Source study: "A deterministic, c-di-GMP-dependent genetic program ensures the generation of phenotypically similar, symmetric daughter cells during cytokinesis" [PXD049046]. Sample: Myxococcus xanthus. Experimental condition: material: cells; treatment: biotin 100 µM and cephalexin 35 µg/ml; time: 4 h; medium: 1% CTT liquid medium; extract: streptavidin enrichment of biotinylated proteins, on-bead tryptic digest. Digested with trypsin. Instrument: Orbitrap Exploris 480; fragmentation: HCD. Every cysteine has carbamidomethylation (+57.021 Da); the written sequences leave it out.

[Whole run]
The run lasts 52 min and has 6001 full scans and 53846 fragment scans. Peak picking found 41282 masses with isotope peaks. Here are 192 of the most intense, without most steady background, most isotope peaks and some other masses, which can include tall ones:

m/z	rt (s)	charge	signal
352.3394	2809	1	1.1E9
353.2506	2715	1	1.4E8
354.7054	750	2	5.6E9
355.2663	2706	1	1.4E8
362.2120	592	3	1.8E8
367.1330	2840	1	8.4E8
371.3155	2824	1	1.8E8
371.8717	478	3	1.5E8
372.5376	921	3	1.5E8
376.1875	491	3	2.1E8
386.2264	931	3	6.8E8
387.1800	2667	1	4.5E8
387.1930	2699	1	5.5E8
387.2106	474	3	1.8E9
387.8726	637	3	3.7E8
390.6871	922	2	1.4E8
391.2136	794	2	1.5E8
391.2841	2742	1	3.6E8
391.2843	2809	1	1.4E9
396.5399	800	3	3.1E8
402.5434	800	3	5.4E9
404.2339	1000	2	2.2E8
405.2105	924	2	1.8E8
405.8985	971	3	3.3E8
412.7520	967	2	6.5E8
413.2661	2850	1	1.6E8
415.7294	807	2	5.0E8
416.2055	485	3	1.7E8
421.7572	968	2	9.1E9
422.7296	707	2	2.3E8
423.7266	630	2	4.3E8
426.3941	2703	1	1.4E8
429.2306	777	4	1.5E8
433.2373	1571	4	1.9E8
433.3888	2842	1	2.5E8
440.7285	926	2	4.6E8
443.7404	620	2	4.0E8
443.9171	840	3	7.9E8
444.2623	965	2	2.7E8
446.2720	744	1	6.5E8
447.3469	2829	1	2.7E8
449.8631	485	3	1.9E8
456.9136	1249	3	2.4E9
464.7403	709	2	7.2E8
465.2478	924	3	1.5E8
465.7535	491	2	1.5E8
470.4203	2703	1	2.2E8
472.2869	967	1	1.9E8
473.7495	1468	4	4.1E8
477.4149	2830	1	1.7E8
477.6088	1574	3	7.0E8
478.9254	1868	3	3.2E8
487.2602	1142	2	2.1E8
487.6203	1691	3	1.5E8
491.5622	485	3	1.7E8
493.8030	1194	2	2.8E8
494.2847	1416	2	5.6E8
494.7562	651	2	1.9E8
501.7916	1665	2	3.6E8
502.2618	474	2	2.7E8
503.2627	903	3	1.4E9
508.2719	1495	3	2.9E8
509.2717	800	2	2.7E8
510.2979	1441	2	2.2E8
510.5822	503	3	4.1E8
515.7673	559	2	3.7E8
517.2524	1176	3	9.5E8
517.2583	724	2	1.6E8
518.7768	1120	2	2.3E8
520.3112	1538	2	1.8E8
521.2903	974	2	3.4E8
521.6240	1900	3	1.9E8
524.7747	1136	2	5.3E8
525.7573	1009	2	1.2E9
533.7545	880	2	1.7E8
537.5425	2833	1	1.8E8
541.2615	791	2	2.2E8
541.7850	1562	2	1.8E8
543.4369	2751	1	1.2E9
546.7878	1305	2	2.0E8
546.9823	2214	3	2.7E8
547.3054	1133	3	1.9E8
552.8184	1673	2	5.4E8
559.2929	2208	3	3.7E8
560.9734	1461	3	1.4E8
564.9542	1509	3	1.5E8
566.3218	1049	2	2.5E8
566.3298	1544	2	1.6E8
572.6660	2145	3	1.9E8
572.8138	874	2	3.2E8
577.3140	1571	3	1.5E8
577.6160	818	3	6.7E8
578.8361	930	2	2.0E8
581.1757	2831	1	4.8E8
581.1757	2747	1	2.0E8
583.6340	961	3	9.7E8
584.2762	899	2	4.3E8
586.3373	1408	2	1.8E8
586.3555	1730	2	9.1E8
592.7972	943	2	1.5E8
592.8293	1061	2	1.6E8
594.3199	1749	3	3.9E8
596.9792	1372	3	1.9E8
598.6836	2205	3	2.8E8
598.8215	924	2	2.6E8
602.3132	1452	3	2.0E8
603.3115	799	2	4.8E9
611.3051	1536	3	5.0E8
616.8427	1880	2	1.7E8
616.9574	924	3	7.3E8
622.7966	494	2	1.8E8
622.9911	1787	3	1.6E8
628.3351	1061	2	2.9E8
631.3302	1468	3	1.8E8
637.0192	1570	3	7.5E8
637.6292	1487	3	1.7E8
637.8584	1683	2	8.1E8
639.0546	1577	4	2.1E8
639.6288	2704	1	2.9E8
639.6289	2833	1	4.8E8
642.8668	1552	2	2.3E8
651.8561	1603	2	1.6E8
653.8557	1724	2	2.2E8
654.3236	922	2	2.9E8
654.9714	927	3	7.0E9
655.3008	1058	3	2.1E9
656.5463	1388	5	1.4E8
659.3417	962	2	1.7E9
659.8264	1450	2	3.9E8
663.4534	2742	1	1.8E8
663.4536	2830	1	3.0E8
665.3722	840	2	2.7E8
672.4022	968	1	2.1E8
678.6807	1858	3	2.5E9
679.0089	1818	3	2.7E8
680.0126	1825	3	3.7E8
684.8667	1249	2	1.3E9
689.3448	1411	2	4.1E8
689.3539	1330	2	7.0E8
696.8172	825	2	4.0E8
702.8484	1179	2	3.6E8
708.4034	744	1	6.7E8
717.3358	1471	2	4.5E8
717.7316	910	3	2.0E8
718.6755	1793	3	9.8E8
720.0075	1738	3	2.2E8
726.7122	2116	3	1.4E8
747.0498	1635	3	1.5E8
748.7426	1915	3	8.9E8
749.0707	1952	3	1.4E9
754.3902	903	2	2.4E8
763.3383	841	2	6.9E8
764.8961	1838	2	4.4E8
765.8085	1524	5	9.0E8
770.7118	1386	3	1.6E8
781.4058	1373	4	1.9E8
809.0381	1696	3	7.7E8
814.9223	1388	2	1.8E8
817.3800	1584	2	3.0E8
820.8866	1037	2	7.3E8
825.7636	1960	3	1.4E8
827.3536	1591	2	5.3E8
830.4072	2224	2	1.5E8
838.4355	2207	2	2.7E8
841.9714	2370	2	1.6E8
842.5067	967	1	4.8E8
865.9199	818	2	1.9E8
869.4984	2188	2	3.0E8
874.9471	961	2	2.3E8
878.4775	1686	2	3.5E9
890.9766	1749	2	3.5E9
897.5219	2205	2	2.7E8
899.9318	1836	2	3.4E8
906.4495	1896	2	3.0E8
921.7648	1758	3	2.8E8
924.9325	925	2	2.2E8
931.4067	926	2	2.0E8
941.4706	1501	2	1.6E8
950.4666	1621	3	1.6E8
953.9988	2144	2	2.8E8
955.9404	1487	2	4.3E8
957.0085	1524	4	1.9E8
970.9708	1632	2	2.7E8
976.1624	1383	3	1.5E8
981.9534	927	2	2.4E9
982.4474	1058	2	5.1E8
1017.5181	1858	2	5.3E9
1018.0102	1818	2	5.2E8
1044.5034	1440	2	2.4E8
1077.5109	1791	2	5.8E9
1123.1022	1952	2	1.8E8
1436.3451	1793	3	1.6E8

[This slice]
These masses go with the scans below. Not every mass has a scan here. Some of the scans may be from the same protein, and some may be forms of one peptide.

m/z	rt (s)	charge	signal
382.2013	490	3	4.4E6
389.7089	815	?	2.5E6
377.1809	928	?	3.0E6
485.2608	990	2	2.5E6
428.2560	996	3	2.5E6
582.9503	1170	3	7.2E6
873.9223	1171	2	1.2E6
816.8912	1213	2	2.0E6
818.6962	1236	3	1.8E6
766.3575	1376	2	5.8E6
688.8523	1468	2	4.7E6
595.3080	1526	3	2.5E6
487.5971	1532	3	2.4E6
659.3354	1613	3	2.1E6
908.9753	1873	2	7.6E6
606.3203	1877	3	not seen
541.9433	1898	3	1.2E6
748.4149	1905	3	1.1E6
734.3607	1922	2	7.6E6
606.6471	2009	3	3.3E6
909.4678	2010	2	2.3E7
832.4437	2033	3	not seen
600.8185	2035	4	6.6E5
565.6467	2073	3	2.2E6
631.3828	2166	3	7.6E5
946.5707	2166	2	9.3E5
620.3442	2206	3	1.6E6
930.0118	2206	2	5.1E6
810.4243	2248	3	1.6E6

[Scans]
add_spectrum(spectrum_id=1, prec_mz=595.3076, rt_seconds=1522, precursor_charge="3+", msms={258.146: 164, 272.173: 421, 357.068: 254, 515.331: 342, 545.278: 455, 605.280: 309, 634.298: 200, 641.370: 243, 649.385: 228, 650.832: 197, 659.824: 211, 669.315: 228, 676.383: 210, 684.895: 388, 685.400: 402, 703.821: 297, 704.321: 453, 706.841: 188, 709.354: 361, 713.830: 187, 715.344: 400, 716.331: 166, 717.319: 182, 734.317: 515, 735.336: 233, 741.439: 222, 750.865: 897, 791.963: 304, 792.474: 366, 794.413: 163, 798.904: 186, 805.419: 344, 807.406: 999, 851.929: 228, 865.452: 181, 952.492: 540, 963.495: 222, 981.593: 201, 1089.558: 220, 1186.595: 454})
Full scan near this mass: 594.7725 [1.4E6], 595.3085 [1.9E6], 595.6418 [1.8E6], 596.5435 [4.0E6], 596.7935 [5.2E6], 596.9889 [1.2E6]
Leading candidate: AVLAENPHFEQYIPR
Probability: 0.99
Interpreted peaks:
272.173,y2
545.278,y8^2+
650.832,y10^2+
676.383,y5
706.841,y11-NH3^2+
715.344,y11^2+
750.865,y12^2+
798.904,y13-NH3^2+
805.419,y6
807.406,y13^2+
952.492,y7
1089.558,y8
1186.595,y9

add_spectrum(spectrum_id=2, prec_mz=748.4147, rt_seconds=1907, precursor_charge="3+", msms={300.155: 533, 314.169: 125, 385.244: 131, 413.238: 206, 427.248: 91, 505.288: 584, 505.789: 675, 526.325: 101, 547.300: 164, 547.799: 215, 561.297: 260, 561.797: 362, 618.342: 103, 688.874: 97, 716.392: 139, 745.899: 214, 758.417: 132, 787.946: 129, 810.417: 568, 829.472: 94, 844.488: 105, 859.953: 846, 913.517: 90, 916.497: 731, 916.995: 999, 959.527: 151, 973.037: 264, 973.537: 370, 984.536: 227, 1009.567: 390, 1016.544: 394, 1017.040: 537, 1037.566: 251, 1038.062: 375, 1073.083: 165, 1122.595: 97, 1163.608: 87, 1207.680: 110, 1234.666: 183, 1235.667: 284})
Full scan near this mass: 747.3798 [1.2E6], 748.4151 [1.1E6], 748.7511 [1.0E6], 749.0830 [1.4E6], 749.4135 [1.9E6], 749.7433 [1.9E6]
Leading candidate: FQQVRPDLHIPPEIEAVVR
Probability: 0.60
Competing matches: other 0.40
Interpreted peaks:
505.288,y9^2+
505.789,y9^2+ isotope
561.297,b9^2+
561.797,b9^2+ isotope
1009.567,y9
1234.666,b10

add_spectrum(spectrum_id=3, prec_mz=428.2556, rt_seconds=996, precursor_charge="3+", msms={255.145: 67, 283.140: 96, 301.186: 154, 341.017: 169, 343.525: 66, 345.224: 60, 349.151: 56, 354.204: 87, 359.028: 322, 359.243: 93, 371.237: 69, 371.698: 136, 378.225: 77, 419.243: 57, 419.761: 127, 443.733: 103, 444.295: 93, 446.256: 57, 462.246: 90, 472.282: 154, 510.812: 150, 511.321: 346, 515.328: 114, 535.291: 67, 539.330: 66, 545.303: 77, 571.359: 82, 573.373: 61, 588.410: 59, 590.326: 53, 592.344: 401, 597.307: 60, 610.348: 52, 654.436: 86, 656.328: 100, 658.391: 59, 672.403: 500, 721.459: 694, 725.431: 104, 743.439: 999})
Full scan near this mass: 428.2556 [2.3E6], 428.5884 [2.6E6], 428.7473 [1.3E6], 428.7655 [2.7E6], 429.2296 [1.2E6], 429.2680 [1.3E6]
Leading candidate: VYGNKPLPIGPK
Probability: 0.90
Interpreted peaks:
301.186,y3
510.812,y10^2+
511.321,y5
592.344,y11^2+
721.459,y7

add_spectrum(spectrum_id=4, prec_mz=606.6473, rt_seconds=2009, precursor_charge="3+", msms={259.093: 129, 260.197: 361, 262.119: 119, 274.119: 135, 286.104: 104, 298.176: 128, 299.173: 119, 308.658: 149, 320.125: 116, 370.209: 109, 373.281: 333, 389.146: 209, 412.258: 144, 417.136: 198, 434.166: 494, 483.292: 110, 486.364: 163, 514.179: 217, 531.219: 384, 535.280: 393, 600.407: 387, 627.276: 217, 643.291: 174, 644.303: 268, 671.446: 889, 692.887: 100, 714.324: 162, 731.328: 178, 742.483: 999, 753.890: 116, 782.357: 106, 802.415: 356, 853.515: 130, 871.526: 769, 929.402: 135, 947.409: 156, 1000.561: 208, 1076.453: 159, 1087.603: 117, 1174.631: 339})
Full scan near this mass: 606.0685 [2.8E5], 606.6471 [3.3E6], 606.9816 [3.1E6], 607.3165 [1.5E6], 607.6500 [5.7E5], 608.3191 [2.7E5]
Leading candidate: N(+0.98)GFNPLSSEEAANILIK
Probability: 0.95
Interpreted peaks:
259.093,internal EE
260.197,y2
262.119,internal FN
298.176,internal PLS
299.173,internal ANI
320.125,b3
370.209,internal AANI
373.281,y3
412.258,internal ANIL
417.136,b4-NH3
434.166,b4
486.364,y4
531.219,b5
600.407,y5
627.276,b6-NH3
643.291,internal PLSSEE
644.303,b6
671.446,y6
692.887,y13^2+
731.328,b7
742.483,y7
853.515,y8-H2O
871.526,y8
929.402,b9-H2O
947.409,b9
1000.561,y9
1076.453,b10
1087.603,y10
1174.631,y11

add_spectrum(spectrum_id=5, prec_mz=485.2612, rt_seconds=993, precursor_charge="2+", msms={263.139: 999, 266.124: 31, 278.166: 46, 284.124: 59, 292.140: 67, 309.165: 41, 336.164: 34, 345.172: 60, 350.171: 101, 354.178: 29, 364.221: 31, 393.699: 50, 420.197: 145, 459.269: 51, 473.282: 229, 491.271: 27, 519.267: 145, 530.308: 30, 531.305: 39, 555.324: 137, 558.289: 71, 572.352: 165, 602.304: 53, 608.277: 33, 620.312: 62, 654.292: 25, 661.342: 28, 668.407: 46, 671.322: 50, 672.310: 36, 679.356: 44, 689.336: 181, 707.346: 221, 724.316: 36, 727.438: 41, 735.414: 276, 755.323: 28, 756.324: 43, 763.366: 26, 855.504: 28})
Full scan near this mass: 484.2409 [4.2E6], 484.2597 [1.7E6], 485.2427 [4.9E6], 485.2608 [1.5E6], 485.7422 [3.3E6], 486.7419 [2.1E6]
Leading candidate: AYYVGLQR
Probability: 0.90
Interpreted peaks:
278.166,y5-NH3^2+
473.282,y4
555.324,y5-NH3
572.352,y5
735.414,y6

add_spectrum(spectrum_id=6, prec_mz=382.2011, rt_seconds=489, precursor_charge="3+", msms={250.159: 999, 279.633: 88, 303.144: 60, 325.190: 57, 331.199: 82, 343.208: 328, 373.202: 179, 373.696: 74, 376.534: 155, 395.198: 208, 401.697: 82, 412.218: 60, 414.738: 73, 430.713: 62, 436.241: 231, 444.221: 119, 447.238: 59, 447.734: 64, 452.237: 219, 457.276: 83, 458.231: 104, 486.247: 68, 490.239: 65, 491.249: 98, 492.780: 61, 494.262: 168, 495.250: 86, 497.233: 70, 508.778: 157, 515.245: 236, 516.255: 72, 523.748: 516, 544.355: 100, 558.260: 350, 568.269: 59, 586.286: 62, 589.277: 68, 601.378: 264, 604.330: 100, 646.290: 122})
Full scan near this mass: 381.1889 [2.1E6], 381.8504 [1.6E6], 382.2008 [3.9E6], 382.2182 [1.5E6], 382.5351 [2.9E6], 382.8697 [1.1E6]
Leading candidate: CLEKDPARR
Probability: 0.80
Competing matches: RCLEKDPAR 0.05
Interpreted peaks under the best match:
250.159,y4^2+
412.218,internal KDPA
436.241,y7^2+
492.780,y8^2+
646.290,b5

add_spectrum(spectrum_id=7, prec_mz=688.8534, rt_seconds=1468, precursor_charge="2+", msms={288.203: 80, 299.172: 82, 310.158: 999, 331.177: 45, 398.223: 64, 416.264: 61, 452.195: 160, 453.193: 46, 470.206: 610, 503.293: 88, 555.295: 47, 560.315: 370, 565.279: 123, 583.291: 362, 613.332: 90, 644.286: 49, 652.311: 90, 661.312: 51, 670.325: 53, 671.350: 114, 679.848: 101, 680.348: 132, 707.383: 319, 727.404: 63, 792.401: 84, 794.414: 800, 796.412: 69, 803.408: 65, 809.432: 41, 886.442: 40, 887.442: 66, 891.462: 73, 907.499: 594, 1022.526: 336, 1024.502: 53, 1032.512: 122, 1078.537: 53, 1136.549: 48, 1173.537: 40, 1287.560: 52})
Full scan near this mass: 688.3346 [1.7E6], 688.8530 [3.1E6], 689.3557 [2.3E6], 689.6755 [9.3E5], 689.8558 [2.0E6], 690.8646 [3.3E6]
Leading candidate: K(+226.08)DISFGSQIR
Probability: 0.90
Interpreted peaks:
288.203,y2
416.264,y3
452.195,b2-H2O
470.206,b2
503.293,y4
555.295,a3
560.315,y5
565.279,b3-H2O
583.291,b3
652.311,b4-H2O
670.325,b4
679.848,precursor-H2O^2+
680.348,precursor-H2O^2+ isotope
707.383,y6
794.414,y7
907.499,y8
1022.526,y9

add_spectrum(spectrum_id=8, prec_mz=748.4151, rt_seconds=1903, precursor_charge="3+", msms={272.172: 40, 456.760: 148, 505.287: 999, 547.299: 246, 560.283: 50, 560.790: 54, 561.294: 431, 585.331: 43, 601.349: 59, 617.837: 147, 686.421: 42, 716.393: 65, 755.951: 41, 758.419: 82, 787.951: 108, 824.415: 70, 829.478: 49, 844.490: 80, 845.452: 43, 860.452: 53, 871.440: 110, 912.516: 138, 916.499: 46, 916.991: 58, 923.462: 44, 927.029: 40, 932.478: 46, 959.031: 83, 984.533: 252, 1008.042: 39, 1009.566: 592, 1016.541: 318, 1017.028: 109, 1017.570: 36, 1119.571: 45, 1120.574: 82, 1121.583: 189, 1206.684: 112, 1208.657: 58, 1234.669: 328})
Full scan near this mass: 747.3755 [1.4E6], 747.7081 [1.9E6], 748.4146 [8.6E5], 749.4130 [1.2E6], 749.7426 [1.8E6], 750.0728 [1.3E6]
Leading candidate: FQQVRPDLHIPPEIEAVVR
Probability: 0.90
Interpreted peaks:
456.760,y8^2+
505.287,y9^2+
561.294,b9^2+
617.837,b10^2+
686.421,y6
871.440,b7
912.516,y8
984.533,b8
1009.566,y9
1121.583,b9
1234.669,b10

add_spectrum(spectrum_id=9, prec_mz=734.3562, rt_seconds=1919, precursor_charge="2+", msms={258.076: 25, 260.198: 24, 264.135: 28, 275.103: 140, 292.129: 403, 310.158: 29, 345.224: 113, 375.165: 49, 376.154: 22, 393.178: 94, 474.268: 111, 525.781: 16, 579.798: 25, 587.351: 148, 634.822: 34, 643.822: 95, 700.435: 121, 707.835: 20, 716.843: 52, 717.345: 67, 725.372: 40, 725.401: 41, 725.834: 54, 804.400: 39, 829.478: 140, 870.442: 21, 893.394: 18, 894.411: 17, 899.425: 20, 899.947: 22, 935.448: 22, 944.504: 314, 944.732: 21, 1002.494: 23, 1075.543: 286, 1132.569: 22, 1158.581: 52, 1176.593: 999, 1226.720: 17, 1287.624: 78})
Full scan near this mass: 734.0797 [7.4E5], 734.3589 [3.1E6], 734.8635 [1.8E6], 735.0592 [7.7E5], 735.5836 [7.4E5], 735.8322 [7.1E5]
Leading candidate: YQTMDELLEGLR
Probability: 0.90
Interpreted peaks:
264.135,a2
275.103,b2-NH3
292.129,b2
345.224,y3
375.165,b3-H2O
376.154,b3-NH3
393.178,b3
474.268,y4
579.798,y10-H2O^2+
587.351,y5
643.822,y11-H2O^2+
700.435,y6
829.478,y7
944.504,y8
1075.543,y9
1158.581,y10-H2O
1176.593,y10
1287.624,y11-NH3

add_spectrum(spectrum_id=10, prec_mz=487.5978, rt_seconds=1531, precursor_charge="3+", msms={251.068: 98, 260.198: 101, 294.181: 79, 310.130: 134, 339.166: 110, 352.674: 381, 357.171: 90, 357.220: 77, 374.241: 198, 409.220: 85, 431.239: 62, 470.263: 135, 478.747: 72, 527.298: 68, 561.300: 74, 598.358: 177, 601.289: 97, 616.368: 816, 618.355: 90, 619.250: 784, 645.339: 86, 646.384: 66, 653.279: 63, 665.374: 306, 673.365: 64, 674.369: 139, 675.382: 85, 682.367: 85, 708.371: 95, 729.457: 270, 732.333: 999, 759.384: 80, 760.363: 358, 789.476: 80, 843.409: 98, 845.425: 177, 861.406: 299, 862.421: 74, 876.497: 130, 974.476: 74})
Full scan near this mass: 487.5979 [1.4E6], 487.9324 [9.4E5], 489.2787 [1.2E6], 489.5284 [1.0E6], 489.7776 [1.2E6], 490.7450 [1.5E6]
Leading candidate: MSREDLLEINLK
Probability: 0.99
Interpreted peaks:
260.198,y2
310.130,b5^2+
357.171,b3-H2O
357.220,y3-NH3
374.241,y3
470.263,internal LEIN
598.358,y5-H2O
601.289,b10^2+
616.368,y5
619.250,b5
665.374,y11^2+
729.457,y6
732.333,b6
845.425,b7
974.476,b8

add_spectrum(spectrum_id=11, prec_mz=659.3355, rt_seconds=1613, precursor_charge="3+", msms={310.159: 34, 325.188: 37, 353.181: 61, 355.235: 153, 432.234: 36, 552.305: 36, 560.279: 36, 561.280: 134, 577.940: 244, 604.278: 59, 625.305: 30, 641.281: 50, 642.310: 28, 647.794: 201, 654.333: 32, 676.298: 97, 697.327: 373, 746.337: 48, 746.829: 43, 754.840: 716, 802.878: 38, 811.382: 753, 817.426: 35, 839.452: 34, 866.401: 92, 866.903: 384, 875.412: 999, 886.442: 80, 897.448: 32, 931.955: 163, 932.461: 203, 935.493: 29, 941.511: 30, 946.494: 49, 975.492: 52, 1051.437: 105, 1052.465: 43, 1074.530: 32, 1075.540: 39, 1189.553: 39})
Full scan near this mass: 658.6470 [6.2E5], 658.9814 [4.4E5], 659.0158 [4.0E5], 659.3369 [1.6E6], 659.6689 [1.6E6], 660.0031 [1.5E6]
Leading candidate: LLQLDVSRPYDDEWAR
Probability: 0.99
Interpreted peaks:
355.235,b3
432.234,y3
561.280,y4
604.278,y9^2+
647.794,y10^2+
676.298,y5
697.327,y11^2+
754.840,y12^2+
811.382,y13^2+
866.401,y14-H2O^2+
866.903,y14-NH3^2+
875.412,y14^2+
931.955,y15^2+
932.461,y15^2+ isotope
1051.437,y8

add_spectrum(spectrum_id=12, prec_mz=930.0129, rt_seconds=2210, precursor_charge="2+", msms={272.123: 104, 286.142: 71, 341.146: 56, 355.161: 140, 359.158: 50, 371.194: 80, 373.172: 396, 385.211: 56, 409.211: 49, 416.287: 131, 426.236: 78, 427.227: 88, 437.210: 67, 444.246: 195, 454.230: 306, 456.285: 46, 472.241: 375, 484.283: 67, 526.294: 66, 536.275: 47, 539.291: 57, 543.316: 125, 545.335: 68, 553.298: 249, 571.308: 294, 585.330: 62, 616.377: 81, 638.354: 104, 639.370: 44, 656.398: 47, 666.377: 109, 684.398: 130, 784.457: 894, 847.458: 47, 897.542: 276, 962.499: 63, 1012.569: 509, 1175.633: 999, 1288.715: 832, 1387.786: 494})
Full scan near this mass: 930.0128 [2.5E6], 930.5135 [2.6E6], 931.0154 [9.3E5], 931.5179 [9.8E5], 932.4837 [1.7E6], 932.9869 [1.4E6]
Leading candidate: SLGDVVLYDIPAAEGLVK
Probability: 0.99
Interpreted peaks:
272.123,internal GDV
286.142,internal LGD
355.161,b4-H2O
371.194,internal GDVV
373.172,b4
385.211,internal LGDV
416.287,y4
444.246,a5
454.230,b5-H2O
472.241,b5
543.316,a6
545.335,y5
553.298,b6-H2O
571.308,b6
656.398,a7
666.377,b7-H2O
684.398,b7
784.457,y8
847.458,b8
897.542,y9
1012.569,y10
1175.633,y11
1288.715,y12
1387.786,y13

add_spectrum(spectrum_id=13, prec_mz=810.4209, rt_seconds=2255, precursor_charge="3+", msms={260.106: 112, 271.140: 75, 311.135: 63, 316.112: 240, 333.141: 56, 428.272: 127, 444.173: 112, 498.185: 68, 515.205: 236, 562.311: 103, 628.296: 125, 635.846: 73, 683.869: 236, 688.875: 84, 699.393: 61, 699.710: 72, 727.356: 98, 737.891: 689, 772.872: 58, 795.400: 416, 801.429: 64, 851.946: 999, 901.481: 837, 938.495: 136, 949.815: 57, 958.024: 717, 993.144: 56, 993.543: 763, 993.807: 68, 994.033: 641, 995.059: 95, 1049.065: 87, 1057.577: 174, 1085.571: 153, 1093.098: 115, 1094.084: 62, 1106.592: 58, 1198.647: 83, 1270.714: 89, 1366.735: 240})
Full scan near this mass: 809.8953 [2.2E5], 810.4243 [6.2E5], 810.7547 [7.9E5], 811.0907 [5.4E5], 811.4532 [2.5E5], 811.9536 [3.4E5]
Leading candidate: DEAQALVLDGFFPLTTPADRPR
Probability: 0.99
Interpreted peaks:
271.140,internal AQA
316.112,b3
428.272,y3
444.173,b4
498.185,b5-NH3
515.205,b5
562.311,y10^2+
628.296,b6
635.846,y11^2+
727.356,b7
737.891,y13^2+
795.400,y14^2+
851.946,y15^2+
901.481,y16^2+
958.024,y17^2+
993.543,y18^2+
1049.065,y19-NH3^2+
1057.577,y19^2+
1093.098,y20^2+
1106.592,y10-NH3
1270.714,y11

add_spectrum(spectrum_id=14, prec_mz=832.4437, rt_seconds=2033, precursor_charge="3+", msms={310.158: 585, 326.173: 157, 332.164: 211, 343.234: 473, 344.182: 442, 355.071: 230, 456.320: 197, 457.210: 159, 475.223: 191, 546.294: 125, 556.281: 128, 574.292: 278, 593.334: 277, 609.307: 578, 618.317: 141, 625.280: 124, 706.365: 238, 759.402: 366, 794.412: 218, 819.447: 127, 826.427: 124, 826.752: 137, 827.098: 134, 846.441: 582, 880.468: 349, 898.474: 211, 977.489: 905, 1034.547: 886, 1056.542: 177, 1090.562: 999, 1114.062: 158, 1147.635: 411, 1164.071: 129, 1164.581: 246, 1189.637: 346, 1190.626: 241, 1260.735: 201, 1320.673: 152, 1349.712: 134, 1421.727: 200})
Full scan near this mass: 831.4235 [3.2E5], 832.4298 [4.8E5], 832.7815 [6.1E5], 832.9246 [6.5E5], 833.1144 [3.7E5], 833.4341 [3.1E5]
Leading candidate: HGVSLVSGGSK(+226.08)LLGGTLSTELTR
Probability: 0.40
Competing matches: other 0.60
Interpreted peaks:
326.173,internal TEL-H2O
344.182,internal TEL
593.334,b6
609.307,b11-H2O^2+
618.317,b11^2+
706.365,y6
794.412,b9
819.447,y7
1034.547,y10
1147.635,y11
1260.735,y12

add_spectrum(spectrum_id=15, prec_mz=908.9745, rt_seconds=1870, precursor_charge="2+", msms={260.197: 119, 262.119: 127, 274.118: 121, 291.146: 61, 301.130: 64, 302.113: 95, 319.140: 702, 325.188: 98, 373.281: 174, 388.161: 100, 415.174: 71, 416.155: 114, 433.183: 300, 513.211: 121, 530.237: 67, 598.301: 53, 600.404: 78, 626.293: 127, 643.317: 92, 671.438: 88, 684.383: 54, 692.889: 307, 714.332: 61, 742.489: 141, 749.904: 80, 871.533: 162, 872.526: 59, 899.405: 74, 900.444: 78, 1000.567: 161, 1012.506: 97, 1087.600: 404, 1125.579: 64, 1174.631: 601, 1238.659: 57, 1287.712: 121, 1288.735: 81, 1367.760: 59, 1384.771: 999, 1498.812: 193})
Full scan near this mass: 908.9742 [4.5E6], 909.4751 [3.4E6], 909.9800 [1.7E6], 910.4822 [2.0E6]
Compared with scan 4, the neutral mass is about 0.99 Da lighter. Shared peaks include that scan's y5, y6, y7, y8, y9, y10, y11 and y13^2+. Shifted by that mass: that scan's b3 to 319.140, b4 to 433.183, b5 to 530.237, b6 to 643.317.
Leading candidate: NGFNPLSSEEAANILIK
Probability: 0.99
Interpreted peaks:
260.197,y2
262.119,internal FN
291.146,a3
301.130,b3-H2O
302.113,b3-NH3
319.140,b3
325.188,internal NPL
373.281,y3
415.174,b4-H2O
416.155,b4-NH3
433.183,b4
513.211,b5-NH3
530.237,b5
600.404,y5
626.293,b6-NH3
643.317,b6
671.438,y6
692.889,y13^2+
742.489,y7
749.904,y14^2+
871.533,y8
1000.567,y9
1087.600,y10
1174.631,y11
1287.712,y12
1384.771,y13
1498.812,y14

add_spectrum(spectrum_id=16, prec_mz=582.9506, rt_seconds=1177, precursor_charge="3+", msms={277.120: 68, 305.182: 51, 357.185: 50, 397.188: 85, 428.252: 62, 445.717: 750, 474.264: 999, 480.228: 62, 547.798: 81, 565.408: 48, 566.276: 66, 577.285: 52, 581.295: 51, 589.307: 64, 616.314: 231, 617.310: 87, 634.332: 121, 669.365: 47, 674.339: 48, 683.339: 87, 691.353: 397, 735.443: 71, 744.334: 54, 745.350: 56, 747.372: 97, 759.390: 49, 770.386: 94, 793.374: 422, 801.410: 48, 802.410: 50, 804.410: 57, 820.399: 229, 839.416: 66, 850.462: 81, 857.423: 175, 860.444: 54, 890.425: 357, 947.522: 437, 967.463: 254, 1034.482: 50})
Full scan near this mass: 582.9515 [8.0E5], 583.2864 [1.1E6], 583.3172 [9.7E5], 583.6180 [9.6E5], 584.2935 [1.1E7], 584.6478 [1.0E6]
Leading candidate: GMKGELPGSPPDFEASK
Probability: 0.90
Interpreted peaks:
277.120,internal FE
305.182,y3
357.185,b7^2+
397.188,y7^2+
428.252,internal KGEL
445.717,y8^2+
480.228,y9-H2O^2+
566.276,y11^2+
581.295,y5
616.314,b6
770.386,b8
793.374,y7
839.416,b9-H2O
857.423,b9
890.425,y8
1034.482,y10

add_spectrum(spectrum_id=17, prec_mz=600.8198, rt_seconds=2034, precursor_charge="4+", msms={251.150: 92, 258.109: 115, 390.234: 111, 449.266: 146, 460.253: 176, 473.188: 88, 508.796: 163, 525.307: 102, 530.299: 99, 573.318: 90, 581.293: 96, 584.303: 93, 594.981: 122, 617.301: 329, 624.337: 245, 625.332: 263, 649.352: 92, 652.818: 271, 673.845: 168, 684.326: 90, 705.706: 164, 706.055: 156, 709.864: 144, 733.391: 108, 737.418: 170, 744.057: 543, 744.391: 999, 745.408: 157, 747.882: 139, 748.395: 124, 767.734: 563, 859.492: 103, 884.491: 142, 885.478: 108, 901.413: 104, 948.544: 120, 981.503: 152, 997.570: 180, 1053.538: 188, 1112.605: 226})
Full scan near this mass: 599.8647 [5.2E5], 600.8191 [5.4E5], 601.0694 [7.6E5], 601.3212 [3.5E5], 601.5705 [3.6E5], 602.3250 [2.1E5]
Leading candidate: VADAVARPEEIHDLFLYASGVK
Probability: 0.90
Interpreted peaks:
258.109,internal ADA
390.234,y4
624.337,y6
625.332,y11^2+
705.706,y19^3+
737.418,y7
744.057,y20^3+
744.391,y20^3+ isotope
767.734,y21^3+
884.491,y8
997.570,y9
1112.605,y10

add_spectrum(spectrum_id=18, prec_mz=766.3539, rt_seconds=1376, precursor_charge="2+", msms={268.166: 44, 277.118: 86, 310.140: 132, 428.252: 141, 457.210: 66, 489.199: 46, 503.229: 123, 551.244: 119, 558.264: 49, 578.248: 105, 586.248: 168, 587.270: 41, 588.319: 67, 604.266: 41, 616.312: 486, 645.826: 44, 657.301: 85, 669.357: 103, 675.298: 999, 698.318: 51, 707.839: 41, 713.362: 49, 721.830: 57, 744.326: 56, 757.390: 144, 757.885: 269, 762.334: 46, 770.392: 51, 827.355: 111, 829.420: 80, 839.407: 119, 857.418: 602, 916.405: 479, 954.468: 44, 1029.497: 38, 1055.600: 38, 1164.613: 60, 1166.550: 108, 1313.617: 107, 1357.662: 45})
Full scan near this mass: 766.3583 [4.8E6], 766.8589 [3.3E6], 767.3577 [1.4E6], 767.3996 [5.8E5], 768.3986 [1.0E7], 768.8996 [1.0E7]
Compared with scan 16, this peptide measures about 215.14 Da lighter. The peaks in common include that scan's b6, b8 and b9. Moved by the same mass: that scan's y7 to 578.248 (y5 here), y8 to 675.298 (y6 here).
Leading candidate: GMKGELPGSPPDFEA
Probability: 0.90
Interpreted peaks:
268.166,internal LPG
277.118,internal FE
310.140,internal PPD
428.252,internal KGEL
457.210,internal PPDF
489.199,internal PDFE
503.229,b5
551.244,internal PGSPPD
578.248,y5
586.248,internal PPDFE
588.319,a6
616.312,b6
657.301,b13^2+
675.298,y6
713.362,b7
721.830,b14^2+
744.326,y7-H2O
762.334,y7
770.392,b8
829.420,a9
839.407,b9-H2O
857.418,b9
916.405,y9
954.468,b10
1029.497,y10
1166.550,b12
1313.617,b13

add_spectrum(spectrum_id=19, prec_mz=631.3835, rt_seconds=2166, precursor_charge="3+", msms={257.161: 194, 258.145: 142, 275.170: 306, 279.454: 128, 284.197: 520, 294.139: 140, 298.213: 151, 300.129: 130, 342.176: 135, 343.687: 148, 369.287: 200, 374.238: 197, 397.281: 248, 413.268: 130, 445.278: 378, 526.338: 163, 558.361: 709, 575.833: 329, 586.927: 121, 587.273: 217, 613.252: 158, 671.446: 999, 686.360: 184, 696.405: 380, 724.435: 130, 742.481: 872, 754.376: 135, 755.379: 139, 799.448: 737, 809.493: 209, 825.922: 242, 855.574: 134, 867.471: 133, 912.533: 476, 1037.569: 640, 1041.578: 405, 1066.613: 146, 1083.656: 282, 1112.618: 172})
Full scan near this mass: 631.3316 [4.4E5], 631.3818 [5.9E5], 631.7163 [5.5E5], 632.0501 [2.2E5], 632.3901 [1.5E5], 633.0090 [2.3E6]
Leading candidate: IGLIGGGQIGGNLALLAVQK
Probability: 0.99
Interpreted peaks:
257.161,y2-H2O
258.145,y2-NH3
275.170,y2
284.197,b3
298.213,internal LAL
300.129,internal GGGQ
342.176,internal IGGN
369.287,a4
374.238,y3
397.281,b4
445.278,y4
558.361,y5
671.446,y6
696.405,b8
742.481,y7
809.493,b9
855.574,y8
1037.569,b12
1066.613,y11-NH3
1083.656,y11

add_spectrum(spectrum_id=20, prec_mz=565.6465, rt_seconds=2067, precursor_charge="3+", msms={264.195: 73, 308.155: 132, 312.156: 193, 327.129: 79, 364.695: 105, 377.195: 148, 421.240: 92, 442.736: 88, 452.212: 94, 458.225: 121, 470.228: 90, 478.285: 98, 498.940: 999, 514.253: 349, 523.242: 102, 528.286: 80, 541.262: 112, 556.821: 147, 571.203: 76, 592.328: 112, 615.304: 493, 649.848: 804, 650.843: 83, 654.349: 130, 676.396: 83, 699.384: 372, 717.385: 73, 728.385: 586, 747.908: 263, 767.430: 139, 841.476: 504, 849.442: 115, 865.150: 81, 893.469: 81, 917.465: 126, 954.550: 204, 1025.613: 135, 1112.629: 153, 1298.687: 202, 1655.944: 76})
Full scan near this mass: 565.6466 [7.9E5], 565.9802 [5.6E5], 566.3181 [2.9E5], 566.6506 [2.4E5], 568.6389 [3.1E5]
Leading candidate: LSPVDASALLLTHMAR
Probability: 0.99
Interpreted peaks:
308.155,y5^2+
312.156,internal PVD
364.695,y6^2+
377.195,y3
421.240,y7^2+
498.940,y14^3+
514.253,y4
541.262,internal PVDASA
556.821,y10^2+
592.328,y11^2+
615.304,y5
649.848,y12^2+
699.384,y13^2+
728.385,y6
747.908,y14^2+
841.476,y7
954.550,y8
1112.629,y10
1298.687,y12

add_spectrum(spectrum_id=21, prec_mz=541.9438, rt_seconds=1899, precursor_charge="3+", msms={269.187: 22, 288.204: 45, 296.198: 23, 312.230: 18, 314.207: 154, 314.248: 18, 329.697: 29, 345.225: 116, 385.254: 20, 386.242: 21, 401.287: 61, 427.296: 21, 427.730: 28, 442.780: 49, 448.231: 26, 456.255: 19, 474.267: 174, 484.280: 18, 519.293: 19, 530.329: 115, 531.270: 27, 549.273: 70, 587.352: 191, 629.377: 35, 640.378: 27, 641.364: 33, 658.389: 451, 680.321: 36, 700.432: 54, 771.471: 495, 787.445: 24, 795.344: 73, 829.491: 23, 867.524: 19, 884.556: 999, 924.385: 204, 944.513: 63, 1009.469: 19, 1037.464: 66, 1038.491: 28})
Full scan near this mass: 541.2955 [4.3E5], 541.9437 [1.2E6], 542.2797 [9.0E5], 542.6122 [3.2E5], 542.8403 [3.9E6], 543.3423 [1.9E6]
Relative to scan 9, the neutral mass is about 156.11 Da heavier. The peaks in common include scan 9's y3, y4, y5, y6, y7 and y8. Shifted by that mass: that scan's b2 to 448.231 (b3 here).
Leading candidate: RYQTMDELLEGLR
Probability: 0.99
Interpreted peaks:
288.204,y2
345.225,y3
448.231,b3
456.255,y4-H2O
474.267,y4
531.270,b4-H2O
549.273,b4
587.352,y5
680.321,b5
700.432,y6
795.344,b6
829.491,y7
924.385,b7
944.513,y8
1037.464,b8
Probable co-eluting peptide: TVLLQELIR (2+), giving b3 314.207, y3 401.287, y4 530.329, y5 658.389, y6 771.471, y7 884.556

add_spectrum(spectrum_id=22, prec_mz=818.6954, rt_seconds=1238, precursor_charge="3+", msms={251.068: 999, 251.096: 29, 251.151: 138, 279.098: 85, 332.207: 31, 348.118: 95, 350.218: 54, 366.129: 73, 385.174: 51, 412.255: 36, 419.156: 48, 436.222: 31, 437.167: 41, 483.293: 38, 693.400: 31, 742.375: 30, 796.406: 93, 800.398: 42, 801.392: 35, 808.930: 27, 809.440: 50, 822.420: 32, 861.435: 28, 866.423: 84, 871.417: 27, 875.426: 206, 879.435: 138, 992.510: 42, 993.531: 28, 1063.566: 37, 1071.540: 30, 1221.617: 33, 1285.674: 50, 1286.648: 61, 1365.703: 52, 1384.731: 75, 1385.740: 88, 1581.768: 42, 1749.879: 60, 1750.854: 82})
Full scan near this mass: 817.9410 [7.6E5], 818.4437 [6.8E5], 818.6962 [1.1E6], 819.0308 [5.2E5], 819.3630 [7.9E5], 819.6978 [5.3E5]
Leading candidate: unidentified
Part of the spectrum fits: HLVTLETVSGDAPAPK (2+), giving b2 251.151, b3 350.218, y4 412.255, y5 483.293, y8 742.375, y14 1384.731

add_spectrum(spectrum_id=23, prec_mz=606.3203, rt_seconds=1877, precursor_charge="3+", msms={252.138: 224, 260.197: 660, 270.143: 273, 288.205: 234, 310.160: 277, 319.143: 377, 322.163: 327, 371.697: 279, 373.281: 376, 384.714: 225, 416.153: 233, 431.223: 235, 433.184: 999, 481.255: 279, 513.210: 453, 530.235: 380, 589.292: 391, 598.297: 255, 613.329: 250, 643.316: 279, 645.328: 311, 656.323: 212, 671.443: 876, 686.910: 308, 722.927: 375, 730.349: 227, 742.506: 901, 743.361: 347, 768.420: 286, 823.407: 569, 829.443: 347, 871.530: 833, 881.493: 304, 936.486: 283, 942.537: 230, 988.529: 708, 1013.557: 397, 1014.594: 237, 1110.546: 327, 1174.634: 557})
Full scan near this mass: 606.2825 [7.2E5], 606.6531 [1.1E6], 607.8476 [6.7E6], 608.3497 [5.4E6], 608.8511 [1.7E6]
The same neutral mass as scan 15, at another charge and at about the same time. Shared peaks include that scan's b4, b5, b6, y2, y3, y6, y8 and y11.
Leading candidate: NGFNPLSSEEAANILIK
Probability: 0.99
Interpreted peaks:
260.197,y2
319.143,b3
373.281,y3
416.153,b4-NH3
433.184,b4
513.210,b5-NH3
530.235,b5
643.316,b6
671.443,y6
730.349,b7
871.530,y8
1174.634,y11

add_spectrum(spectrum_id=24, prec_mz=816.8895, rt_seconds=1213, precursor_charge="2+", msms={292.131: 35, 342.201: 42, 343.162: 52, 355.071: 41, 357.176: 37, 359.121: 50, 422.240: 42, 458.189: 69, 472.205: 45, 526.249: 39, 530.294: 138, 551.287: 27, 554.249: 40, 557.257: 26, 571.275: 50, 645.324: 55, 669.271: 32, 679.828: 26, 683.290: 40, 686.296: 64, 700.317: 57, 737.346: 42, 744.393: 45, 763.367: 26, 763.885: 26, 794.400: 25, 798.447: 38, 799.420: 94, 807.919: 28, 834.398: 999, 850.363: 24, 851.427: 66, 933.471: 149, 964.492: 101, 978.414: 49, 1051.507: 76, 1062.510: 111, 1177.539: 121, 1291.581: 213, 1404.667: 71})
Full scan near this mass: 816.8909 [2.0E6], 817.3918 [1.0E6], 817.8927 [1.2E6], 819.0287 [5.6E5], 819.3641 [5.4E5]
Leading candidate: VEINDEVPGEEAGFK
Probability: 0.99
Interpreted peaks:
342.201,b3
343.162,internal IND
357.176,internal EIN
359.121,internal NDE
422.240,y4
458.189,internal NDEV
472.205,internal EIND
551.287,y5
554.249,b5-NH3
571.275,b5
683.290,b6-NH3
700.317,b6
737.346,y7
834.398,y8
933.471,y9
1062.510,y10
1177.539,y11
1291.581,y12
1404.667,y13

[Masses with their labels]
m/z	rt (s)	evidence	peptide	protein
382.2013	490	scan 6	CLEKDPARR (uncertain)	non-specific serine/threonine protein kinase (Q1D8X6), if the peptide is right
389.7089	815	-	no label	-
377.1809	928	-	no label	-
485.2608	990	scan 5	AYYVGLQR	Heat shock protein 70 family protein (Q1D1K0)
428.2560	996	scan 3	VYGNKPLPIGPK	Heat shock protein 70 family protein (Q1D1K0)
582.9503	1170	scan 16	GMKGELPGSPPDFEASK	Uncharacterized protein (A0AAE6G750)
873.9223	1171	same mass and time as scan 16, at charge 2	GMKGELPGSPPDFEASK	Uncharacterized protein (A0AAE6G750)
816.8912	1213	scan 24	VEINDEVPGEEAGFK	prfB
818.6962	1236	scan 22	no label	-
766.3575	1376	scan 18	GMKGELPGSPPDFEA	Uncharacterized protein (A0AAE6G750)
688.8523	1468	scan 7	K(+226.08)DISFGSQIR	prfB
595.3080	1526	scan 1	AVLAENPHFEQYIPR	TIGR04552 family protein (Q1D2V7)
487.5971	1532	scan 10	MSREDLLEINLK	mdh
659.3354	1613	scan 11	LLQLDVSRPYDDEWAR	TIGR04552 family protein (Q1D2V7)
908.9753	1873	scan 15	NGFNPLSSEEAANILIK	Uncharacterized protein (A0AAE6G750)
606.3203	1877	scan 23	NGFNPLSSEEAANILIK	Uncharacterized protein (A0AAE6G750)
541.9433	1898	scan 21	RYQTMDELLEGLR	non-specific serine/threonine protein kinase (Q1D8X6)
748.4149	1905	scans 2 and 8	FQQVRPDLHIPPEIEAVVR	non-specific serine/threonine protein kinase (Q1D8X6)
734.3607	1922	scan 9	YQTMDELLEGLR	non-specific serine/threonine protein kinase (Q1D8X6)
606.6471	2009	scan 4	N(+0.98)GFNPLSSEEAANILIK	Uncharacterized protein (A0AAE6G750)
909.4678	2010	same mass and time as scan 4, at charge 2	N(+0.98)GFNPLSSEEAANILIK	Uncharacterized protein (A0AAE6G750)
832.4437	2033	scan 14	HGVSLVSGGSK(+226.08)LLGGTLSTELTR (only a guess)	Heat shock protein 70 family protein (Q1D1K0), if the peptide is right
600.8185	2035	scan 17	VADAVARPEEIHDLFLYASGVK	TIGR04552 family protein (Q1D2V7)
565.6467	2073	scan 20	LSPVDASALLLTHMAR	Heat shock protein 70 family protein (Q1D1K0)
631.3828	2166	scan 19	IGLIGGGQIGGNLALLAVQK	mdh
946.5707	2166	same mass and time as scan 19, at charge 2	IGLIGGGQIGGNLALLAVQK	mdh
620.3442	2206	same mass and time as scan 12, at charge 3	SLGDVVLYDIPAAEGLVK	mdh
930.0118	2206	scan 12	SLGDVVLYDIPAAEGLVK	mdh
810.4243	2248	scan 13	DEAQALVLDGFFPLTTPADRPR	Heat shock protein 70 family protein (Q1D1K0)

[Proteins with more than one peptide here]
- Scans 1, 11 and 17: 3 peptides of TIGR04552 family protein (MXAN_4858, Q1D2V7). These scans cover residues 81-96, 114-135 and 270-284 of its 389 residues.
- Scans 3, 5, 13 and 20: 4 peptides of Heat shock protein 70 family protein (MXAN_5323, Q1D1K0). These scans cover residues 124-139, 326-347, 469-476 and 621-632 of its 925 residues. Scan 14 may belong here too.
- Scans 4, 15, 16, 18 and 23: 3 peptides of Uncharacterized protein (BHS09_37020, A0AAE6G750). These scans cover residues 93-126 of its 176 residues.
- Scans 7 and 24: 2 peptides of Peptide chain release factor 2 (prfB, A0A7Y4MQE9). These scans cover residues 158-172 and 310-319 of its 370 residues.
- Scans 8, 9 and 21: 3 peptides of non-specific serine/threonine protein kinase (MXAN_2680, Q1D8X6). These scans cover residues 260-278 and 288-300 of its 685 residues. Scans 2 and 6 may belong here too.
- Scans 10, 12 and 19: 3 peptides of Malate dehydrogenase (mdh, Q6ZZC6). These scans cover residues 9-46 and 92-103 of its 314 residues.